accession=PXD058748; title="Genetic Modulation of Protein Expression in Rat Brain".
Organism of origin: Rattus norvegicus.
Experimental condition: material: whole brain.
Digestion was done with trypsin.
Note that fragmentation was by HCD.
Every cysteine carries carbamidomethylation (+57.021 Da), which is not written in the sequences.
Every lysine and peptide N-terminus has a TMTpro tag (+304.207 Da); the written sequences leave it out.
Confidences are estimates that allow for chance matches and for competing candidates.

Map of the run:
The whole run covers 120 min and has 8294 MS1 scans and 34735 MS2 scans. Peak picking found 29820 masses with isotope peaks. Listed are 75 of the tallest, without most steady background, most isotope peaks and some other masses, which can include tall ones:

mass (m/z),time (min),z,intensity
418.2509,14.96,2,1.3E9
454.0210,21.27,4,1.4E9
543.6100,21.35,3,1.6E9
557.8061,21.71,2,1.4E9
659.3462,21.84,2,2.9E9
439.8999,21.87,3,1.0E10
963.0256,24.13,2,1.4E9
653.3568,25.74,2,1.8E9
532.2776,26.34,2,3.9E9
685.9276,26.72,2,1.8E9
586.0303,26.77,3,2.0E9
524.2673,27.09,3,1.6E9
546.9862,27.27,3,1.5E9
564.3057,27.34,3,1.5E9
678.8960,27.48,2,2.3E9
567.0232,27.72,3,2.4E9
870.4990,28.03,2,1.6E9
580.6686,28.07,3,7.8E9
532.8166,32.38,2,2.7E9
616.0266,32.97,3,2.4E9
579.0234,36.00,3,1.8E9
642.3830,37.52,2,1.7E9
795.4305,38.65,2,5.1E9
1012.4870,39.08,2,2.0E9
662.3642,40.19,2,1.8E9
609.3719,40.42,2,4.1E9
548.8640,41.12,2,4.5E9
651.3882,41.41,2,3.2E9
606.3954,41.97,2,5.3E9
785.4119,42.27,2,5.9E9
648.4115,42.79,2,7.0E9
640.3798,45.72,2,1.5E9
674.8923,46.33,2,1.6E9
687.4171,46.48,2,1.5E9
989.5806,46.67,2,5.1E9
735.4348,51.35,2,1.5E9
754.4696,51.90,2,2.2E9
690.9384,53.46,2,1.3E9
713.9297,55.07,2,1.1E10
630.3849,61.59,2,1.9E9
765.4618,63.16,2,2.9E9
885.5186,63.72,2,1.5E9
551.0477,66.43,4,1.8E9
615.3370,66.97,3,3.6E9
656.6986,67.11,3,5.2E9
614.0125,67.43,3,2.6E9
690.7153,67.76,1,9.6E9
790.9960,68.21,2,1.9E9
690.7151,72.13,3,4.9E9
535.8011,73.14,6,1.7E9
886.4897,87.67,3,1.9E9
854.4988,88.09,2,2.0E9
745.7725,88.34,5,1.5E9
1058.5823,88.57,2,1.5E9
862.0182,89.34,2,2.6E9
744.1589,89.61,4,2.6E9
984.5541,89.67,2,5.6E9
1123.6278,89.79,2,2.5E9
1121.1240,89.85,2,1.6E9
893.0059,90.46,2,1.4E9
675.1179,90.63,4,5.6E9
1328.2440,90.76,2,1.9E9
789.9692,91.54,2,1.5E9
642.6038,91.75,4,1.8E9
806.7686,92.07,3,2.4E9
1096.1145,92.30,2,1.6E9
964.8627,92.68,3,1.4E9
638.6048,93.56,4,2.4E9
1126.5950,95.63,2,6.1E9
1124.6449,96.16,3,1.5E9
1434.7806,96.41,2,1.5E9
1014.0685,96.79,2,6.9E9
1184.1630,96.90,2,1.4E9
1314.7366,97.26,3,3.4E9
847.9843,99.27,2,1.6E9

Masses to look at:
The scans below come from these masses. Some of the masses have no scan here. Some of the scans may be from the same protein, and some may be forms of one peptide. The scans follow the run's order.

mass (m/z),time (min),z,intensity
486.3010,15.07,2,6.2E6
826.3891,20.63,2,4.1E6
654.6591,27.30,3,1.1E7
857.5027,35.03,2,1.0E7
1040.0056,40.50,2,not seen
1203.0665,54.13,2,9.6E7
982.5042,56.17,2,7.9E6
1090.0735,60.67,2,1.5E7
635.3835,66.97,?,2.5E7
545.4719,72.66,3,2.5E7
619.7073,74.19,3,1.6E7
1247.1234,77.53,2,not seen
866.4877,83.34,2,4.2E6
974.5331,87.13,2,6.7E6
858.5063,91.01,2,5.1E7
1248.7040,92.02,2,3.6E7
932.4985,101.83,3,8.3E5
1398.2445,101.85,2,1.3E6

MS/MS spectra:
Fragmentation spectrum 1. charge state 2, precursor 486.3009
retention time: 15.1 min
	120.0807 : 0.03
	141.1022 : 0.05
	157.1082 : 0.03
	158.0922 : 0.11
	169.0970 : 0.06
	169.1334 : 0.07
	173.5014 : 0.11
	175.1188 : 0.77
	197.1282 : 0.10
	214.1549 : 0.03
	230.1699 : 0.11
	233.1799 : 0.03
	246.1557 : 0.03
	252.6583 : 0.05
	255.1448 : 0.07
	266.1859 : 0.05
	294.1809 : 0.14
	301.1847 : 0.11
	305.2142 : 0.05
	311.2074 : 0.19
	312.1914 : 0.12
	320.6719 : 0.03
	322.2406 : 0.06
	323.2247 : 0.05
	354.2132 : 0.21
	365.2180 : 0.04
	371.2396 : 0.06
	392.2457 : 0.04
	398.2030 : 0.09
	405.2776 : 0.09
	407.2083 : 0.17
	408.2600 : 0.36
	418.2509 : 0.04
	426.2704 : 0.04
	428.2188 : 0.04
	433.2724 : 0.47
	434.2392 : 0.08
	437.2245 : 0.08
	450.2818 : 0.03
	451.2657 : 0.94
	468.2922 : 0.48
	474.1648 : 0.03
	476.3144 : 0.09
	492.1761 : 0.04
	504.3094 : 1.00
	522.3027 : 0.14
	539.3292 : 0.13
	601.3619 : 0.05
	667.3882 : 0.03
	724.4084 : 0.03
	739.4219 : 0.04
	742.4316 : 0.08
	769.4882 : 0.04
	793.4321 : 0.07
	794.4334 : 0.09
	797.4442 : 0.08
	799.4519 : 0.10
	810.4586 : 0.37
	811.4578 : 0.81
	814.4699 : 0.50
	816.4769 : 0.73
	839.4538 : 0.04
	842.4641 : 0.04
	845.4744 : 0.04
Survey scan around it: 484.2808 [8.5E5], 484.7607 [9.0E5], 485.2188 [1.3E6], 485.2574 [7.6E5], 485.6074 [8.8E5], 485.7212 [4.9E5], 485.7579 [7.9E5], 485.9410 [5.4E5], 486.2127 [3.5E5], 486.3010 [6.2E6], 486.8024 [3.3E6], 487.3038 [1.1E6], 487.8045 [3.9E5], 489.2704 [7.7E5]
Peak identities: no ion series assigned
Candidates, best first: no peptide assigned

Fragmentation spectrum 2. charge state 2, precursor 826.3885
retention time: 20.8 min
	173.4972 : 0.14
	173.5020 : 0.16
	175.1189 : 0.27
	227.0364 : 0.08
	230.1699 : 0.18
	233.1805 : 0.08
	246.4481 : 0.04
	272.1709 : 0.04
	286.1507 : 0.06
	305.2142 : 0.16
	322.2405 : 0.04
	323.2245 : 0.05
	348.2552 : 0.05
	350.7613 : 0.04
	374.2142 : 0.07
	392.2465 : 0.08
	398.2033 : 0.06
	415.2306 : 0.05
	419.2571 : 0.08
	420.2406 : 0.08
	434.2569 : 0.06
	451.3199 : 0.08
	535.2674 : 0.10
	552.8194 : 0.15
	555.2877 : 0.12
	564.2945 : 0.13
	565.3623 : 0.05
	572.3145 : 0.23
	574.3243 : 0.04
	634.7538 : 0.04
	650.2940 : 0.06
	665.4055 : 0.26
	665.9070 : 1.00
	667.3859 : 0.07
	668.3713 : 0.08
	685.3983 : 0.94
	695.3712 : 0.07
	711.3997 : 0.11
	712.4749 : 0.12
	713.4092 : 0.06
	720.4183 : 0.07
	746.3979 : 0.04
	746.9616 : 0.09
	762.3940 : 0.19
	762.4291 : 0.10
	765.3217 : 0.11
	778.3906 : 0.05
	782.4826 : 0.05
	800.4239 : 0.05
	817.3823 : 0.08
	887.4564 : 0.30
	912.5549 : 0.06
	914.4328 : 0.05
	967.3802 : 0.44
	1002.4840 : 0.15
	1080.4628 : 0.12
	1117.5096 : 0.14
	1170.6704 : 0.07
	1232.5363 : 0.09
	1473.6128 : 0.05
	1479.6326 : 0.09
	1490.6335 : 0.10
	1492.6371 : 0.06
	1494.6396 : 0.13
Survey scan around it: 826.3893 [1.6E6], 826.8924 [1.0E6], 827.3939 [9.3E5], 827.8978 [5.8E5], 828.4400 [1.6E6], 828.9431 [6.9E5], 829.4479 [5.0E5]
Peak identities: 175.1189 is y1; 374.2142 is y3; 572.3145 is y5; 685.3983 is y6; 800.4239 is y7; 887.4564 is y8; 1002.4840 is y9; 1117.5096 is y10; 1232.5363 is y11; 420.2406 is b1; 535.2674 is b2; 650.2940 is b3; 765.3217 is b4; 967.3802 is b6; 1080.4628 is b7; 286.1507 is y2-NH3; 555.2877 is y5-NH3; 667.3859 is y6-H2O; 668.3713 is y6-NH3; 392.2465 is a1; 817.3823 is precursor-H2O++; 398.2033 is int PTAQ; 305.2142 is tag ion
Candidates, best first: {"DDDDSDIPTAQR": "99%"}

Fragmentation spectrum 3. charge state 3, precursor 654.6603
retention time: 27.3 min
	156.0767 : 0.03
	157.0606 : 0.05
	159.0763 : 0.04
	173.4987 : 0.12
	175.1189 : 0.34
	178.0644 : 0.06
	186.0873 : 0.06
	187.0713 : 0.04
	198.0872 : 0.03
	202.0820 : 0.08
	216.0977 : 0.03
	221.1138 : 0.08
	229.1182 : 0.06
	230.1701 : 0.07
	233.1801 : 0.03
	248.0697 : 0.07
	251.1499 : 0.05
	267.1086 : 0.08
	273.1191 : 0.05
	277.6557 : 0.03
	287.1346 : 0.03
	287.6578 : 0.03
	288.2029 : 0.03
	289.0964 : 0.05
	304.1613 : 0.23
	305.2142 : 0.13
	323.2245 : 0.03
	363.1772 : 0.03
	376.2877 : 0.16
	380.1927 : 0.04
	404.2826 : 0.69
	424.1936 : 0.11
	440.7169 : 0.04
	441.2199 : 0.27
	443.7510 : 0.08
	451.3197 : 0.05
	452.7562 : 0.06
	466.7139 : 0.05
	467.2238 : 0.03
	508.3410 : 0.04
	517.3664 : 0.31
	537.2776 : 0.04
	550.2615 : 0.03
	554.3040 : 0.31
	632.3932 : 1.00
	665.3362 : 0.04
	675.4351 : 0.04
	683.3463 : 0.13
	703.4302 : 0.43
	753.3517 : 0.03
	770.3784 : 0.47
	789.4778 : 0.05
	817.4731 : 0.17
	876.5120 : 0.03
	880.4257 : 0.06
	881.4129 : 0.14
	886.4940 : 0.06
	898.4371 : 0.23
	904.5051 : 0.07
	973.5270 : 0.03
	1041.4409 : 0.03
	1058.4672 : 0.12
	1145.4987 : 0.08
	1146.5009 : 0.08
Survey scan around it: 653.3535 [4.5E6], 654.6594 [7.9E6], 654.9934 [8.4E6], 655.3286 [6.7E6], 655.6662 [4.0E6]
Peak identities: 175.1189 is y1; 304.1613 is y2; 441.2199 is y3; 221.1138 is y3++; 554.3040 is y4; 277.6557 is y4++; 683.3463 is y5; 770.3784 is y6; 898.4371 is y7; 1058.4672 is y8; 1145.4987 is y9; 404.2826 is b1; 517.3664 is b2; 632.3932 is b3; 703.4302 is b4; 817.4731 is b5; 904.5051 is b6; 287.1346 is y2-NH3; 424.1936 is y3-NH3; 537.2776 is y4-NH3; 665.3362 is y5-H2O; 753.3517 is y6-NH3; 880.4257 is y7-H2O; 881.4129 is y7-NH3; 440.7169 is y7-H2O++; 1041.4409 is y8-NH3; 886.4940 is b6-H2O; 376.2877 is a1; 675.4351 is a4; 789.4778 is a5; 876.5120 is a6; 159.0763 is int DA-CO; 186.0873 is int AN; 187.0713 is int DA; 198.0872 is int QS-H2O; 202.0820 is int NS; 216.0977 is int QS; 229.1182 is int LD; 248.0697 is int SC; 251.1499 is int LH; 267.1086 is int HE; 273.1191 is int ANS; 289.0964 is int CQ; 380.1927 is int ELH; 467.2238 is int SELH; 305.2142 is tag ion; 1146.5009 is y9 isotope
Candidates, best first: {"VLDANSCQSELHER": "99%"}

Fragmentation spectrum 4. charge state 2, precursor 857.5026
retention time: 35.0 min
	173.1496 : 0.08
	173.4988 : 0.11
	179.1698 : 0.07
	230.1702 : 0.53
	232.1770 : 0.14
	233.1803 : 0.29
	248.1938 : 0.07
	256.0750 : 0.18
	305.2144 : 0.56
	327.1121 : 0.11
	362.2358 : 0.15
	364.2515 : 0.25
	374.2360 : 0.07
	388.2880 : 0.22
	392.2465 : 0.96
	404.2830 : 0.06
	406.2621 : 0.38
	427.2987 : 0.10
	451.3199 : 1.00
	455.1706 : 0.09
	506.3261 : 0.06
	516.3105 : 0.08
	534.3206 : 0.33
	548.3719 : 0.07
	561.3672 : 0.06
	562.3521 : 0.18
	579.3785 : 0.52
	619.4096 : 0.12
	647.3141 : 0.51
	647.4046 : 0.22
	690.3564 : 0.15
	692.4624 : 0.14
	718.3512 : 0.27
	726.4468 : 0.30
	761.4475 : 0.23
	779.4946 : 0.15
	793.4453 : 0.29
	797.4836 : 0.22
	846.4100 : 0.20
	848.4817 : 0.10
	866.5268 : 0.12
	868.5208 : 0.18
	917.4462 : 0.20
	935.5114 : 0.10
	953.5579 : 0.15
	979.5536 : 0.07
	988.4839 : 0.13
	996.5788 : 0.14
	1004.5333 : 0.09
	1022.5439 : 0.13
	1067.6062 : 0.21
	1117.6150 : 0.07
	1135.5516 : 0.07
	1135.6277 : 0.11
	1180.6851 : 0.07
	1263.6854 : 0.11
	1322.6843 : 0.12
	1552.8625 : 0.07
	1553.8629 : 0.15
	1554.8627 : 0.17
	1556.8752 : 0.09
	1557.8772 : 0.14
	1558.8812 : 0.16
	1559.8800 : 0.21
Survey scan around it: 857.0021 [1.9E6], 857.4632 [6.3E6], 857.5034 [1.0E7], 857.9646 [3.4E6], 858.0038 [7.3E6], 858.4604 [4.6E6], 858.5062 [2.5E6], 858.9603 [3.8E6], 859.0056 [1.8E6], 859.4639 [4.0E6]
Peak identities: 451.3199 is y1; 579.3785 is y2; 692.4624 is y3; 779.4946 is y4; 866.5268 is y5; 953.5579 is y6; 1067.6062 is y7; 1180.6851 is y8; 406.2621 is b1; 534.3206 is b2; 647.4046 is b3; 761.4475 is b4; 848.4817 is b5; 935.5114 is b6; 1022.5439 is b7; 1135.6277 is b8; 1263.6854 is b9; 561.3672 is y2-H2O; 562.3521 is y2-NH3; 516.3105 is b2-H2O; 1004.5333 is b7-H2O; 1117.6150 is b8-H2O; 506.3261 is a2; 619.4096 is a3; 305.2144 is tag ion
Candidates, best first: {"TQLNSSSLQK": "99%"}

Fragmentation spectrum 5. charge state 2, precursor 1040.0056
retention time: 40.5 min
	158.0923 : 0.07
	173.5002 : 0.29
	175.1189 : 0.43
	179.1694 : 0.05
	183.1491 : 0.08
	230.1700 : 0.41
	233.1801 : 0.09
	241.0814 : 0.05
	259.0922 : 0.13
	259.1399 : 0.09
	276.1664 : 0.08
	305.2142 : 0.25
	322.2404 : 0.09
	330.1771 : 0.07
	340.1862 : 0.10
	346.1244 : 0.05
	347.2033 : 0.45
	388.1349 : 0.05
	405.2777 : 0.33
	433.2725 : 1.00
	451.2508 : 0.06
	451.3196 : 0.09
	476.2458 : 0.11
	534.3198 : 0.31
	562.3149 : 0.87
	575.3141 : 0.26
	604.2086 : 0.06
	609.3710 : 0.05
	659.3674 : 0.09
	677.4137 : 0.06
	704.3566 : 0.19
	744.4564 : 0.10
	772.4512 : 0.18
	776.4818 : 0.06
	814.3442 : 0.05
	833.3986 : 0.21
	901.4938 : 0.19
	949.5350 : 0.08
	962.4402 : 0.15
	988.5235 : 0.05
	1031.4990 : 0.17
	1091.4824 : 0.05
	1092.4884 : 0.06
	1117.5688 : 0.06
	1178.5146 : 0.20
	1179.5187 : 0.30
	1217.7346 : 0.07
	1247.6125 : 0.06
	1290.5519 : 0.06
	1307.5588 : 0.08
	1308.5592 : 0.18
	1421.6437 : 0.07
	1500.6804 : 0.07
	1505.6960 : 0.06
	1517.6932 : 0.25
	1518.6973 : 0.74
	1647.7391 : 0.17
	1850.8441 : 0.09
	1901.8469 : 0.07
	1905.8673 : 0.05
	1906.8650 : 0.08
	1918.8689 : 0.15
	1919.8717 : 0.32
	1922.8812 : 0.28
Peak identities: 175.1189 is y1; 276.1664 is y2; 347.2033 is y3; 476.2458 is y4; 575.3141 is y5; 704.3566 is y6; 833.3986 is y7; 962.4402 is y8; 1091.4824 is y9; 1178.5146 is y10; 1307.5588 is y11; 1517.6932 is y13; 433.2725 is b1; 562.3149 is b2; 659.3674 is b3; 772.4512 is b4; 901.4938 is b5; 988.5235 is b6; 1117.5688 is b7; 158.0923 is y1-NH3; 259.1399 is y2-NH3; 330.1771 is y3-NH3; 1500.6804 is y13-NH3; 405.2777 is a1; 534.3198 is a2; 744.4564 is a4; 1031.4990 is precursor-NH3++; 241.0814 is int EE-H2O; 259.0922 is int EE; 340.1862 is int EPI; 346.1244 is int ESE; 388.1349 is int EEE; 305.2142 is tag ion; 1092.4884 is y9 isotope
Candidates, best first: {"QEPIESEEEEVEATR": "99%"}

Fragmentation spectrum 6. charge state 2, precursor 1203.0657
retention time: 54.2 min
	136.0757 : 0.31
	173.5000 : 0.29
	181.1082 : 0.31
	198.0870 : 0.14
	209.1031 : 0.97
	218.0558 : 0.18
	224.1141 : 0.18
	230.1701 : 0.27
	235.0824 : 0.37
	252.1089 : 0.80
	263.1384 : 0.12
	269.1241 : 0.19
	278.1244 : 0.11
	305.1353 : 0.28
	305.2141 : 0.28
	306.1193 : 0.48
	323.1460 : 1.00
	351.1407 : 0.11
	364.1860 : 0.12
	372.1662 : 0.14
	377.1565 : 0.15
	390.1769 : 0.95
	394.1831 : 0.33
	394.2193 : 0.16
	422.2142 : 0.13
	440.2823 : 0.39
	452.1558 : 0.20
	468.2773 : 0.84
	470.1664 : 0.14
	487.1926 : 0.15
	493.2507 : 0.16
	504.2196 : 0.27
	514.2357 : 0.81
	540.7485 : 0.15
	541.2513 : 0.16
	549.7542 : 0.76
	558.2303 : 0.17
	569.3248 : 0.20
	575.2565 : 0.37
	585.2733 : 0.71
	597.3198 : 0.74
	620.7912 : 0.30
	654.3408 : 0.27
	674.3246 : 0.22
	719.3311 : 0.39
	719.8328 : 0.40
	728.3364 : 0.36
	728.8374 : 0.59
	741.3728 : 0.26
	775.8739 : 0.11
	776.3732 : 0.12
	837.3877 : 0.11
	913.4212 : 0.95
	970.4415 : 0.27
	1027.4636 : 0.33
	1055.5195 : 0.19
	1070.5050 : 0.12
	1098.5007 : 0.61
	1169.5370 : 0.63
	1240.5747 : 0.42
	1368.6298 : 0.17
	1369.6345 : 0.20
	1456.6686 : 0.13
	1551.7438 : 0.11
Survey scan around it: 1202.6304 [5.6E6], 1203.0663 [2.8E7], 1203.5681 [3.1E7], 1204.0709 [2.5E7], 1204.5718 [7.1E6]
Peak identities: 390.1769 is y3; 504.2196 is y4; 575.2565 is y5; 674.3246 is y6; 837.3877 is y7; 468.2773 is b1; 597.3198 is b2; 654.3408 is b3; 741.3728 is b4; 913.4212 is b6; 970.4415 is b7; 1027.4636 is b8; 1098.5007 is b9; 1169.5370 is b10; 1240.5747 is b11; 1368.6298 is b12; 372.1662 is y3-H2O; 487.1926 is y4-NH3; 558.2303 is y5-NH3; 440.2823 is a1; 569.3248 is a2; 1070.5050 is a9; 323.1460 is int ANH; 364.1860 is int SLY; 394.1831 is int ANHA; 422.2142 is int VANH; 136.0757 is Y immonium; 305.2141 is tag ion; 1369.6345 is b12 isotope
Candidates, best first: {"YEGSGDGGAAAQSLYVANHAY": "99%"}

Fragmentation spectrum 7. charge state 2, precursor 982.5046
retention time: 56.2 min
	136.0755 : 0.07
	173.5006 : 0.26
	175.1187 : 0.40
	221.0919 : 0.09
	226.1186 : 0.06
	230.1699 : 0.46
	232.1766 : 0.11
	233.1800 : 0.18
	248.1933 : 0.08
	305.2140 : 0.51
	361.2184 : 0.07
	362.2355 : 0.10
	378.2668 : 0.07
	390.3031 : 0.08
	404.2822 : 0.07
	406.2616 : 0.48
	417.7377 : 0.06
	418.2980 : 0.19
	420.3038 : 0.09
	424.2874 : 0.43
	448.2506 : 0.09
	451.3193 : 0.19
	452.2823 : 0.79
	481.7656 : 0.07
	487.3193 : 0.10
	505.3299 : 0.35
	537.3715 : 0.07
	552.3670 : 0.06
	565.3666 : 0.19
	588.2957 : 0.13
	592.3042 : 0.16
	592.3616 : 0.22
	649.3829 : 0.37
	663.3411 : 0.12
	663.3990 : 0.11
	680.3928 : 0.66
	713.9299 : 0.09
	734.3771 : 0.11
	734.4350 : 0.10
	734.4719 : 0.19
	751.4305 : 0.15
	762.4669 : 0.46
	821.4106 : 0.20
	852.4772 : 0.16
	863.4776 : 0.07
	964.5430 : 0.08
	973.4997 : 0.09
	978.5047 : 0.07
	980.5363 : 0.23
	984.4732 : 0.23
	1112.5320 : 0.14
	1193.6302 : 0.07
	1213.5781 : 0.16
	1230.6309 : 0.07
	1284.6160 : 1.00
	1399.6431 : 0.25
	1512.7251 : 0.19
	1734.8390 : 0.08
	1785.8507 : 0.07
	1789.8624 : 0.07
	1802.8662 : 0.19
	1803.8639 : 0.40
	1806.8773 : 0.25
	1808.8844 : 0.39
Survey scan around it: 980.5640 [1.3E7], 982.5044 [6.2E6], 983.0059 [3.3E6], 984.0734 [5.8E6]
Peak identities: 175.1187 is y1; 361.2184 is y3; 448.2506 is y4; 592.3042 is y6; 663.3411 is y7; 734.3771 is y8; 821.4106 is y9; 984.4732 is y10; 1112.5320 is y11; 1213.5781 is y12; 1284.6160 is y13; 1399.6431 is y14; 1512.7251 is y15; 452.2823 is b1; 565.3666 is b2; 680.3928 is b3; 751.4305 is b4; 852.4772 is b5; 980.5363 is b6; 1230.6309 is b8; 424.2874 is a1; 537.3715 is a2; 973.4997 is precursor-H2O++; 136.0755 is Y immonium; 305.2140 is tag ion
Candidates, best first: {"FLDATQYSAAGSSSVR": "99%"}

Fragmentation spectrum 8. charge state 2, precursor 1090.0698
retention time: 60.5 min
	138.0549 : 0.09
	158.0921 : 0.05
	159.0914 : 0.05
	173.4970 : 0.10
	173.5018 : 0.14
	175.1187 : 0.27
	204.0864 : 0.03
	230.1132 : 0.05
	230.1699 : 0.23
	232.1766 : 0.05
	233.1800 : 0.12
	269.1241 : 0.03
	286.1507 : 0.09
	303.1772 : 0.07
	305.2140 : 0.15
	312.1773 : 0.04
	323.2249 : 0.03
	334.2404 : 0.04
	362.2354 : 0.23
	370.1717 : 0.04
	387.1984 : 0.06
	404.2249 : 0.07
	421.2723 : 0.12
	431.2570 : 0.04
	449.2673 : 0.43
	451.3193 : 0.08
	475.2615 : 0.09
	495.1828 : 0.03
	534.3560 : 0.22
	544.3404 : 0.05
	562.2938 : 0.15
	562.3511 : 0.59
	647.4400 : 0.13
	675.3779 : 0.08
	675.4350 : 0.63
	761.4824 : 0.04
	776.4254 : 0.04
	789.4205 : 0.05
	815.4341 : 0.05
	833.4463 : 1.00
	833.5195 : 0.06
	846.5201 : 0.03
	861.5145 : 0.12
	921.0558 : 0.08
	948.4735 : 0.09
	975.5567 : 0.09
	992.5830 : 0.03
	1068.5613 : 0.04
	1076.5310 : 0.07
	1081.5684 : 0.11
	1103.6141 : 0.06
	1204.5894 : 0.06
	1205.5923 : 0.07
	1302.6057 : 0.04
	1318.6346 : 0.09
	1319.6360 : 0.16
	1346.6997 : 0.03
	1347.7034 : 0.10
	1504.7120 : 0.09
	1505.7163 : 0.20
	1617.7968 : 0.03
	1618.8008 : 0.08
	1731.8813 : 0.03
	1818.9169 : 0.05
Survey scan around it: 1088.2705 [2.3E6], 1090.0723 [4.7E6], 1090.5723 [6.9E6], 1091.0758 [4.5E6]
Peak identities: 175.1187 is y1; 303.1772 is y2; 404.2249 is y3; 475.2615 is y4; 562.2938 is y5; 675.3779 is y6; 776.4254 is y7; 833.4463 is y8; 948.4735 is y9; 1076.5310 is y10; 1204.5894 is y11; 1318.6346 is y12; 1504.7120 is y13; 1617.7968 is y14; 362.2354 is b1; 449.2673 is b2; 562.3511 is b3; 675.4350 is b4; 861.5145 is b5; 975.5567 is b6; 1103.6141 is b7; 1346.6997 is b9; 158.0921 is y1-NH3; 286.1507 is y2-NH3; 387.1984 is y3-NH3; 815.4341 is y8-H2O; 431.2570 is b2-H2O; 544.3404 is b3-H2O; 334.2404 is a1; 421.2723 is a2; 534.3560 is a3; 647.4400 is a4; 833.5195 is a5; 1081.5684 is precursor-NH3++; 230.1132 is int TQ; 159.0914 is W immonium; 305.2140 is tag ion; 1205.5923 is y11 isotope
Candidates, best first: {"GSLLWNQQDGTLSATQR": "99%"}

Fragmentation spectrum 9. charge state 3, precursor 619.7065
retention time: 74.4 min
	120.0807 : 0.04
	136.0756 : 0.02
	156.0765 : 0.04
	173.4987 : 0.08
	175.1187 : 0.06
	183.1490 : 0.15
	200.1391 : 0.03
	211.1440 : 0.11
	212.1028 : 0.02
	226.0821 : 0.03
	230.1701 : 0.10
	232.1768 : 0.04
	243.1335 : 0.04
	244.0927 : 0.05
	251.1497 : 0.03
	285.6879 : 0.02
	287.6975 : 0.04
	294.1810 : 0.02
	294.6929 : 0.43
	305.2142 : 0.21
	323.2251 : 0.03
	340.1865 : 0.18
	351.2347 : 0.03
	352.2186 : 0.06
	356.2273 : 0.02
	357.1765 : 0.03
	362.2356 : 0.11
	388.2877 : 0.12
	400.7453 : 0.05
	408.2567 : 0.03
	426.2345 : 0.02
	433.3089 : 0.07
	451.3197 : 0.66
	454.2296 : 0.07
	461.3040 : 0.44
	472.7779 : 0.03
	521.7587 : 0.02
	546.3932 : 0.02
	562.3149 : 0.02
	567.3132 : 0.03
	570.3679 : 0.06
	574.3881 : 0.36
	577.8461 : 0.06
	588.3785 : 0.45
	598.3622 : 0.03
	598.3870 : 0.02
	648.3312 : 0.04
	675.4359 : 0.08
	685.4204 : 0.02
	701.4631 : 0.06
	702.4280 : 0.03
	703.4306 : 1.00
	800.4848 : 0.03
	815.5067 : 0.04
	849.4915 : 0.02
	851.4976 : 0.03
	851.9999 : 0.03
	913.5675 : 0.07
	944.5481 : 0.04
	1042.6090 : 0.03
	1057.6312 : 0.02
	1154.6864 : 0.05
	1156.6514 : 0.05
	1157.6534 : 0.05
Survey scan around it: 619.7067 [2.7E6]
Peak identities: 451.3197 is y1; 588.3785 is y2; 294.6929 is y2++; 701.4631 is y3; 351.2347 is y3++; 815.5067 is y4; 408.2567 is y4++; 944.5481 is y5; 472.7779 is y5++; 1057.6312 is y6; 1154.6864 is y7; 577.8461 is y7++; 362.2356 is b1; 461.3040 is b2; 574.3881 is b3; 703.4306 is b4; 800.4848 is b5; 913.5675 is b6; 1042.6090 is b7; 1156.6514 is b8; 570.3679 is y2-H2O; 685.4204 is b4-H2O; 433.3089 is a2; 546.3932 is a3; 675.4359 is a4; 183.1490 is int PL-CO; 211.1440 is int PL; 226.0821 is int EN-H2O; 243.1335 is int LE; 244.0927 is int EN; 251.1497 is int LH; 340.1865 is int LEP; 357.1765 is int LEN; 454.2296 is int PLEN; 567.3132 is int PLENL; 305.2142 is tag ion; 1157.6534 is b8 isotope
Candidates, best first: {"GVLEPLENLHK": "99%"}

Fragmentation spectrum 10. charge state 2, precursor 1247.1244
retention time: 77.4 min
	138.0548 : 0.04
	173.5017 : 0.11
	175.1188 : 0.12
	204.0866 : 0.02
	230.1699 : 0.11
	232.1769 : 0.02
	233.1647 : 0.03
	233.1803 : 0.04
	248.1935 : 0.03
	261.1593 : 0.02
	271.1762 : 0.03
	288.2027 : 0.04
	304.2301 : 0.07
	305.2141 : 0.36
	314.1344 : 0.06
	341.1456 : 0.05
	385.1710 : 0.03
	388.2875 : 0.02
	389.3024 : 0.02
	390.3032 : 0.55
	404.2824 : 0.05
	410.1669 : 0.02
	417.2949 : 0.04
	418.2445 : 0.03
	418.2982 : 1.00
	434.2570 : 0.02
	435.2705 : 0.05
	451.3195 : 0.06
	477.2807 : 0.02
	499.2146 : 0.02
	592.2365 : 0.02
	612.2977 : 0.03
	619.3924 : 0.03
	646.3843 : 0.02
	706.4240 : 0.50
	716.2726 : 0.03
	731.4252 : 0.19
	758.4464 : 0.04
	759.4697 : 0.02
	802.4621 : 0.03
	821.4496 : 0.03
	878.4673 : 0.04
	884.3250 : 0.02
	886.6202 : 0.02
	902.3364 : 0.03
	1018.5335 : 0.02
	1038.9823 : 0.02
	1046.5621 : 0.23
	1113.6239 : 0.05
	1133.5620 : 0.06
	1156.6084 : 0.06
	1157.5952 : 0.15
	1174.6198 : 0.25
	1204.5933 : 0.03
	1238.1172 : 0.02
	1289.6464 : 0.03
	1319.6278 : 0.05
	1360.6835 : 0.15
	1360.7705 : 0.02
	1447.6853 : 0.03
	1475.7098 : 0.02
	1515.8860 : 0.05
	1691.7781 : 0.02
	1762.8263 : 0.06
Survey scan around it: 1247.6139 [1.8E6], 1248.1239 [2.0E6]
Peak identities: 175.1188 is y1; 288.2027 is y2; 435.2705 is y3; 619.3924 is y5; 706.4240 is y6; 821.4496 is y7; 878.4673 is y8; 1046.5621 is y10; 1174.6198 is y11; 1289.6464 is y12; 1360.6835 is y13; 1475.7098 is y14; 1691.7781 is y16; 1762.8263 is y17; 418.2982 is b1; 731.4252 is b4; 802.4621 is b5; 1018.5335 is b7; 1133.5620 is b8; 1204.5933 is b9; 1319.6278 is b10; 1447.6853 is b11; 271.1762 is y2-NH3; 418.2445 is y3-NH3; 1156.6084 is y11-H2O; 1157.5952 is y11-NH3; 390.3032 is a1; 1238.1172 is precursor-H2O++; 233.1647 is int IF-CO; 261.1593 is int IF; 314.1344 is int PTD; 341.1456 is int DQP; 385.1710 is int PTDA; 499.2146 is int PAGDSA; 305.2141 is tag ion
Candidates, best first: {"LPTDASEDADQPAGDSAIFLR": "99%"}

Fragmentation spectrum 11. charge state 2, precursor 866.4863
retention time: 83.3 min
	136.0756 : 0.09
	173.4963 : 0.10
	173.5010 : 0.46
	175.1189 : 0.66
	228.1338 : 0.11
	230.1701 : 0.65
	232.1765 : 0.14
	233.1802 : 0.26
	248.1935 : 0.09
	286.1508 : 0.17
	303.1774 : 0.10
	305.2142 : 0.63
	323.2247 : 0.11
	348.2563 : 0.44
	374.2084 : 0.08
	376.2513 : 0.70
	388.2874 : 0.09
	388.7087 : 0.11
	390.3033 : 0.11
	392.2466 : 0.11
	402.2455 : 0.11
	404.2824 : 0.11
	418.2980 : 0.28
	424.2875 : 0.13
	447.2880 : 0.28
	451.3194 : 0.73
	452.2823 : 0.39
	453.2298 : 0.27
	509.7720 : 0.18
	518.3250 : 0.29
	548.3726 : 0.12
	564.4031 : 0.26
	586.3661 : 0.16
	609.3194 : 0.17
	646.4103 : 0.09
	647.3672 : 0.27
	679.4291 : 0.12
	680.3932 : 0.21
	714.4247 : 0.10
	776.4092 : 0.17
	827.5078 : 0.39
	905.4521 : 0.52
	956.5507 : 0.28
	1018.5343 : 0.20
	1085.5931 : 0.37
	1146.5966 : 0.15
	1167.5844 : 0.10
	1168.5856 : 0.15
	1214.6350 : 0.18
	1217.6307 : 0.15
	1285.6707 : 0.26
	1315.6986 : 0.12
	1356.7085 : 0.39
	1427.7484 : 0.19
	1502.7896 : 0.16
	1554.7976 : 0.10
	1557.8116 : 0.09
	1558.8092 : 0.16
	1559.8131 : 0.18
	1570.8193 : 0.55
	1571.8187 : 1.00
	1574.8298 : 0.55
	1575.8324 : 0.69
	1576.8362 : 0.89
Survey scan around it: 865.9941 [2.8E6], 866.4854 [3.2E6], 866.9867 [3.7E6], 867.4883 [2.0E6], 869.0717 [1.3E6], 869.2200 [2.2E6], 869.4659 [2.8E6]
Peak identities: 175.1189 is y1; 303.1774 is y2; 402.2455 is y3; 586.3661 is y5; 714.4247 is y6; 827.5078 is y7; 956.5507 is y8; 1085.5931 is y9; 1214.6350 is y10; 1285.6707 is y11; 1356.7085 is y12; 376.2513 is b1; 447.2880 is b2; 518.3250 is b3; 647.3672 is b4; 776.4092 is b5; 905.4521 is b6; 1018.5343 is b7; 1146.5966 is b8; 1217.6307 is b9; 286.1508 is y2-NH3; 348.2563 is a1; 305.2142 is tag ion
Candidates, best first: {"AAAEEELQALVQR": "90%"}

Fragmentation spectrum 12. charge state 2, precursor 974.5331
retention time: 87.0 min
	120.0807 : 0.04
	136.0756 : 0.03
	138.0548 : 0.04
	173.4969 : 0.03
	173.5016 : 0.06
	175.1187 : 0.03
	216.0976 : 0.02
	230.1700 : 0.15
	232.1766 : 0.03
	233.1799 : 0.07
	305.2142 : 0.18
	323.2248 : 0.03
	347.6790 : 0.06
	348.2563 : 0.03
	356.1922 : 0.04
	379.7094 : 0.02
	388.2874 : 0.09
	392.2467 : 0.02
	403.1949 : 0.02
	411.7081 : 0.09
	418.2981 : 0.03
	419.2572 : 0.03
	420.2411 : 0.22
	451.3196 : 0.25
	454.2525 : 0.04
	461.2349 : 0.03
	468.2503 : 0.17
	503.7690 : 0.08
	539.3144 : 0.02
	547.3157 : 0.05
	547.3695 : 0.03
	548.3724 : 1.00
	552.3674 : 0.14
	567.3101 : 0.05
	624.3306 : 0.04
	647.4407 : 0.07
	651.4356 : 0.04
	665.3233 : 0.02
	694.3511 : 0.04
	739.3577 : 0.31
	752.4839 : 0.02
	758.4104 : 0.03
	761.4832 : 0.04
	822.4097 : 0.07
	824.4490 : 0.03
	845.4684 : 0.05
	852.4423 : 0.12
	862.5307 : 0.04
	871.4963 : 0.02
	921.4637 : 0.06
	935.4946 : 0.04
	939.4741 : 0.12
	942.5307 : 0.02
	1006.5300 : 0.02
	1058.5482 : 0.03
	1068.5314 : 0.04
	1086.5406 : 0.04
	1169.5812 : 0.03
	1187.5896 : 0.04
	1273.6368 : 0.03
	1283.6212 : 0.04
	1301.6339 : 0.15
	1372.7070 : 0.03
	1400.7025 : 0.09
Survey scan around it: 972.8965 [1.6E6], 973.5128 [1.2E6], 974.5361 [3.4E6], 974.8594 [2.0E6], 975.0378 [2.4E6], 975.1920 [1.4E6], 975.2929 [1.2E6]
Peak identities: 451.3196 is y1; 548.3724 is y2; 647.4407 is y3; 761.4832 is y4; 862.5307 is y5; 420.2411 is b1; 567.3101 is b2; 624.3306 is b3; 739.3577 is b4; 852.4423 is b5; 939.4741 is b6; 1086.5406 is b7; 1187.5896 is b8; 1301.6339 is b9; 1400.7025 is b10; 921.4637 is b6-H2O; 1068.5314 is b7-H2O; 1169.5812 is b8-H2O; 1283.6212 is b9-H2O; 392.2467 is a1; 539.3144 is a2; 824.4490 is a5; 1058.5482 is a7; 1273.6368 is a9; 1372.7070 is a10; 216.0976 is int TN; 120.0807 is F immonium; 305.2142 is tag ion
Candidates, best first: {"DFGDLSFTNVPK": "99%"}

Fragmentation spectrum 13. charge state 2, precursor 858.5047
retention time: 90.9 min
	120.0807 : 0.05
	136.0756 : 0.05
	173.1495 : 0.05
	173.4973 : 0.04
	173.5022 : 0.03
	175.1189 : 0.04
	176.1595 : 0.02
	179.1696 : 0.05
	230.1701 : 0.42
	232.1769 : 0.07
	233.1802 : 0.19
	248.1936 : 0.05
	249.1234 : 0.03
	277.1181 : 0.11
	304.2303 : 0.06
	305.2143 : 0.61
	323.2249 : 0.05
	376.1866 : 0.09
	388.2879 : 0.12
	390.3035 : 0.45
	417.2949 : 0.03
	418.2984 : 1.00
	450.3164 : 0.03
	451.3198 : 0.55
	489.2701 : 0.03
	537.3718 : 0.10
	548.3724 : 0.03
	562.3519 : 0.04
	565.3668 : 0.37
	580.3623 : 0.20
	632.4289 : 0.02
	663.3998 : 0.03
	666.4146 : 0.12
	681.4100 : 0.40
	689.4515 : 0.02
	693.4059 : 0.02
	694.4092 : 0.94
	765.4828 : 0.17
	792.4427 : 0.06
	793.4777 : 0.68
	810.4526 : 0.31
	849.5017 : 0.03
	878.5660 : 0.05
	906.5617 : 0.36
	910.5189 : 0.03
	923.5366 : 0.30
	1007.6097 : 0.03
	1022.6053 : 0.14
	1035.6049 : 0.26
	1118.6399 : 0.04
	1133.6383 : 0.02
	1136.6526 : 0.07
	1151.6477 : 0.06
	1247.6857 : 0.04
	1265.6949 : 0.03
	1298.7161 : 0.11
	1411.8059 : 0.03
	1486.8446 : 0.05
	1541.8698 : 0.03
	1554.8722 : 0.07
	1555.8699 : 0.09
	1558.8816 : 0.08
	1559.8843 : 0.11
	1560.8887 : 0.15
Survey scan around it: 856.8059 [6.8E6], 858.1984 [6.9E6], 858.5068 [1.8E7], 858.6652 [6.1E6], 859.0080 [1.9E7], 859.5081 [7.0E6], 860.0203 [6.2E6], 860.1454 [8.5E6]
Peak identities: 451.3198 is y1; 580.3623 is y2; 681.4100 is y3; 810.4526 is y4; 923.5366 is y5; 1022.6053 is y6; 1151.6477 is y7; 1298.7161 is y8; 418.2984 is b1; 565.3668 is b2; 694.4092 is b3; 793.4777 is b4; 906.5617 is b5; 1035.6049 is b6; 1136.6526 is b7; 1265.6949 is b8; 562.3519 is y2-H2O; 663.3998 is y3-H2O; 792.4427 is y4-H2O; 1133.6383 is y7-H2O; 1118.6399 is b7-H2O; 1247.6857 is b8-H2O; 390.3035 is a1; 537.3718 is a2; 666.4146 is a3; 765.4828 is a4; 878.5660 is a5; 1007.6097 is a6; 849.5017 is precursor-H2O++; 249.1234 is int FE-CO; 277.1181 is int FE; 376.1866 is int FEV; 489.2701 is int FEVI; 120.0807 is F immonium; 305.2143 is tag ion
Candidates, best first: {"LFEVIETEK": "99%"}

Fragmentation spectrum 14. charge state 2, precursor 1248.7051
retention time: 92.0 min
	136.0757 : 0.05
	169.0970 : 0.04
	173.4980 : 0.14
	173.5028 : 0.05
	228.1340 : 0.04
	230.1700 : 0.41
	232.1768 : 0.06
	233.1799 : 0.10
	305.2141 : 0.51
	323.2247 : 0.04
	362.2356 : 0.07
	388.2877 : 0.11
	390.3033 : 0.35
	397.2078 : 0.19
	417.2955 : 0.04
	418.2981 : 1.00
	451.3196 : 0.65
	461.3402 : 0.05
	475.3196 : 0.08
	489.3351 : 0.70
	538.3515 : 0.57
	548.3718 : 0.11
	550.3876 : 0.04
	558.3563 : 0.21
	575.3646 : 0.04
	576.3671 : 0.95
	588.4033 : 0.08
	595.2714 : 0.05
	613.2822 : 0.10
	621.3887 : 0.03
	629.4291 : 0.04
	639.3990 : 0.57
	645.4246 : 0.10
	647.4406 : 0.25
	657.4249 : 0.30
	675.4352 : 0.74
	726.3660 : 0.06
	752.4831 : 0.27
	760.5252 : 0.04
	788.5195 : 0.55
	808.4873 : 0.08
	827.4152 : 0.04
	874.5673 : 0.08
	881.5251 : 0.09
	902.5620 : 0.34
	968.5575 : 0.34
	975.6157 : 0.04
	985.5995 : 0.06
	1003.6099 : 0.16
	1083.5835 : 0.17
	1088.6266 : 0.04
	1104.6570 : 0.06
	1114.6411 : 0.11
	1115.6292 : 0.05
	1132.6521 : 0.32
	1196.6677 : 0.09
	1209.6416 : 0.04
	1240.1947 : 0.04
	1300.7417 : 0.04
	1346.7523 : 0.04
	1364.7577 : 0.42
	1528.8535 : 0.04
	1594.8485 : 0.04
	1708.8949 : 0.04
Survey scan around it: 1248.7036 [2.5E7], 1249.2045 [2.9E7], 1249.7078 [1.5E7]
Peak identities: 451.3196 is y1; 538.3515 is y2; 639.3990 is y3; 752.4831 is y4; 881.5251 is y5; 968.5575 is y6; 1083.5835 is y7; 1196.6677 is y8; 1364.7577 is y10; 1594.8485 is y12; 1708.8949 is y13; 418.2981 is b1; 489.3351 is b2; 576.3671 is b3; 675.4352 is b4; 788.5195 is b5; 902.5620 is b6; 1003.6099 is b7; 1132.6521 is b8; 1300.7417 is b10; 1528.8535 is b12; 621.3887 is y3-H2O; 1346.7523 is y10-H2O; 558.3563 is b3-H2O; 657.4249 is b4-H2O; 985.5995 is b7-H2O; 1114.6411 is b8-H2O; 1115.6292 is b8-NH3; 390.3033 is a1; 461.3402 is a2; 548.3718 is a3; 647.4406 is a4; 760.5252 is a5; 874.5673 is a6; 975.6157 is a7; 1104.6570 is a8; 1240.1947 is precursor-NH3++; 169.0970 is int PA; 228.1340 is int LN; 397.2078 is int PALD; 613.2822 is int PALDSE; 305.2141 is tag ion
Candidates, best first: {"LASVLNTEPALDSELTSK": "99%"}

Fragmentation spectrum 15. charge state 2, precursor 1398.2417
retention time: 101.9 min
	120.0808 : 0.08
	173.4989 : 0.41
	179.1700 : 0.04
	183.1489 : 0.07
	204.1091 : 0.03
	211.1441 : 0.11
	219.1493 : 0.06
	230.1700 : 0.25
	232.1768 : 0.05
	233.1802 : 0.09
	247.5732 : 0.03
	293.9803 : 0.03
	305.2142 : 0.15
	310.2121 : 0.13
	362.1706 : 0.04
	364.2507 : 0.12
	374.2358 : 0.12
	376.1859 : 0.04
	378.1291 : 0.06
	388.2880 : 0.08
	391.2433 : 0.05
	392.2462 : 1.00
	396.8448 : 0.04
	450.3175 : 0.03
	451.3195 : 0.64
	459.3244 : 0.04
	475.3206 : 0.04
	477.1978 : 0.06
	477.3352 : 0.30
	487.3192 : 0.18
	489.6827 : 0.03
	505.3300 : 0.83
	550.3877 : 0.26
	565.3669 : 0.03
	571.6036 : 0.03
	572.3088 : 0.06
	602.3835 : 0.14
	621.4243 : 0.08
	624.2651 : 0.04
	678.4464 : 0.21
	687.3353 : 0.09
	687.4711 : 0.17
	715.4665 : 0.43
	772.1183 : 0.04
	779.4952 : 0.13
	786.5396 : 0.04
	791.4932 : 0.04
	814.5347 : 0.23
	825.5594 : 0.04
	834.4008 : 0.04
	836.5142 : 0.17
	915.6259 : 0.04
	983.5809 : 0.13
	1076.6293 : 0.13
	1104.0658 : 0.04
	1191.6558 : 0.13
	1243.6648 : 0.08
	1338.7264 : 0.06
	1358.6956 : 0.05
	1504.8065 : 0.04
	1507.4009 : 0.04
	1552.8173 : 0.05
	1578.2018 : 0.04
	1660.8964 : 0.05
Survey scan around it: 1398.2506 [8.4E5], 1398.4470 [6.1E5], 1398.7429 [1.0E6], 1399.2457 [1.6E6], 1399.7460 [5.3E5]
Peak identities: 451.3195 is y1; 550.3877 is y2; 621.4243 is y3; 678.4464 is y4; 779.4952 is y5; 836.5142 is y6; 983.5809 is y7; 1243.6648 is y9; 1358.6956 is y10; 392.2462 is b1; 505.3300 is b2; 602.3835 is b3; 715.4665 is b4; 814.5347 is b5; 1076.6293 is b7; 1191.6558 is b8; 1338.7264 is b9; 1552.8173 is b11; 487.3192 is b2-H2O; 364.2507 is a1; 477.3352 is a2; 687.4711 is a4; 786.5396 is a5; 183.1489 is int LP-CO; 211.1441 is int LP; 310.2121 is int PIV; 362.1706 is int VFD; 378.1291 is int FDD; 477.1978 is int VFDD; 572.3088 is int PIVFD; 687.3353 is int PIVFDD; 120.0808 is F immonium; 305.2142 is tag ion
Candidates, best first: {"SLPIVFDDFVDMEFGTGAVK": "99%"}

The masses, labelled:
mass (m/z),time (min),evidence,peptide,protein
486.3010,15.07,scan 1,unknown,-
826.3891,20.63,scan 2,DDDDSDIPTAQR,Spag9
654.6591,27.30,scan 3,VLDANSCQSELHER,Mark2
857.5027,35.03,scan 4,TQLNSSSLQK,Mark2
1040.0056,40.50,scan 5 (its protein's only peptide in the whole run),QEPIESEEEEVEATR,Hdac4 (rests on one peptide)
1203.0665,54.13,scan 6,YEGSGDGGAAAQSLYVANHAY,Aldoc
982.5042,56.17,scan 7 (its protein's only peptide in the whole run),FLDATQYSAAGSSSVR,Exoc4 (rests on one peptide)
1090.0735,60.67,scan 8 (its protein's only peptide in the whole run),GSLLWNQQDGTLSATQR,Emc10 (rests on one peptide)
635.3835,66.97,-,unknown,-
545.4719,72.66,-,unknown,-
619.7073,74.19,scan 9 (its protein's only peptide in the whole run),GVLEPLENLHK,Tanc2 (rests on one peptide)
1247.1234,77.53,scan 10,LPTDASEDADQPAGDSAIFLR,Ccdc22
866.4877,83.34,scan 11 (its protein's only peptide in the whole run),AAAEEELQALVQR,Golgb1 (rests on one peptide)
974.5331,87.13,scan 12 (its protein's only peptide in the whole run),DFGDLSFTNVPK,Arg2 (rests on one peptide)
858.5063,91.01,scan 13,LFEVIETEK,Mark2 (or a close relative)
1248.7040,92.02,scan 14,LASVLNTEPALDSELTSK,Dpp3
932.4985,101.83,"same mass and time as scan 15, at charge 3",SLPIVFDDFVDMEFGTGAVK,Vars1
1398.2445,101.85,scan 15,SLPIVFDDFVDMEFGTGAVK,Vars1

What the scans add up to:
- Scans 3, 4 and 13: 3 peptides of Serine/threonine-protein kinase MARK2 (Mark2, O08679). These scans cover residues 87-96, 115-123 and 651-664 of its 722 residues. 1 of the peptides could also come from a close relative.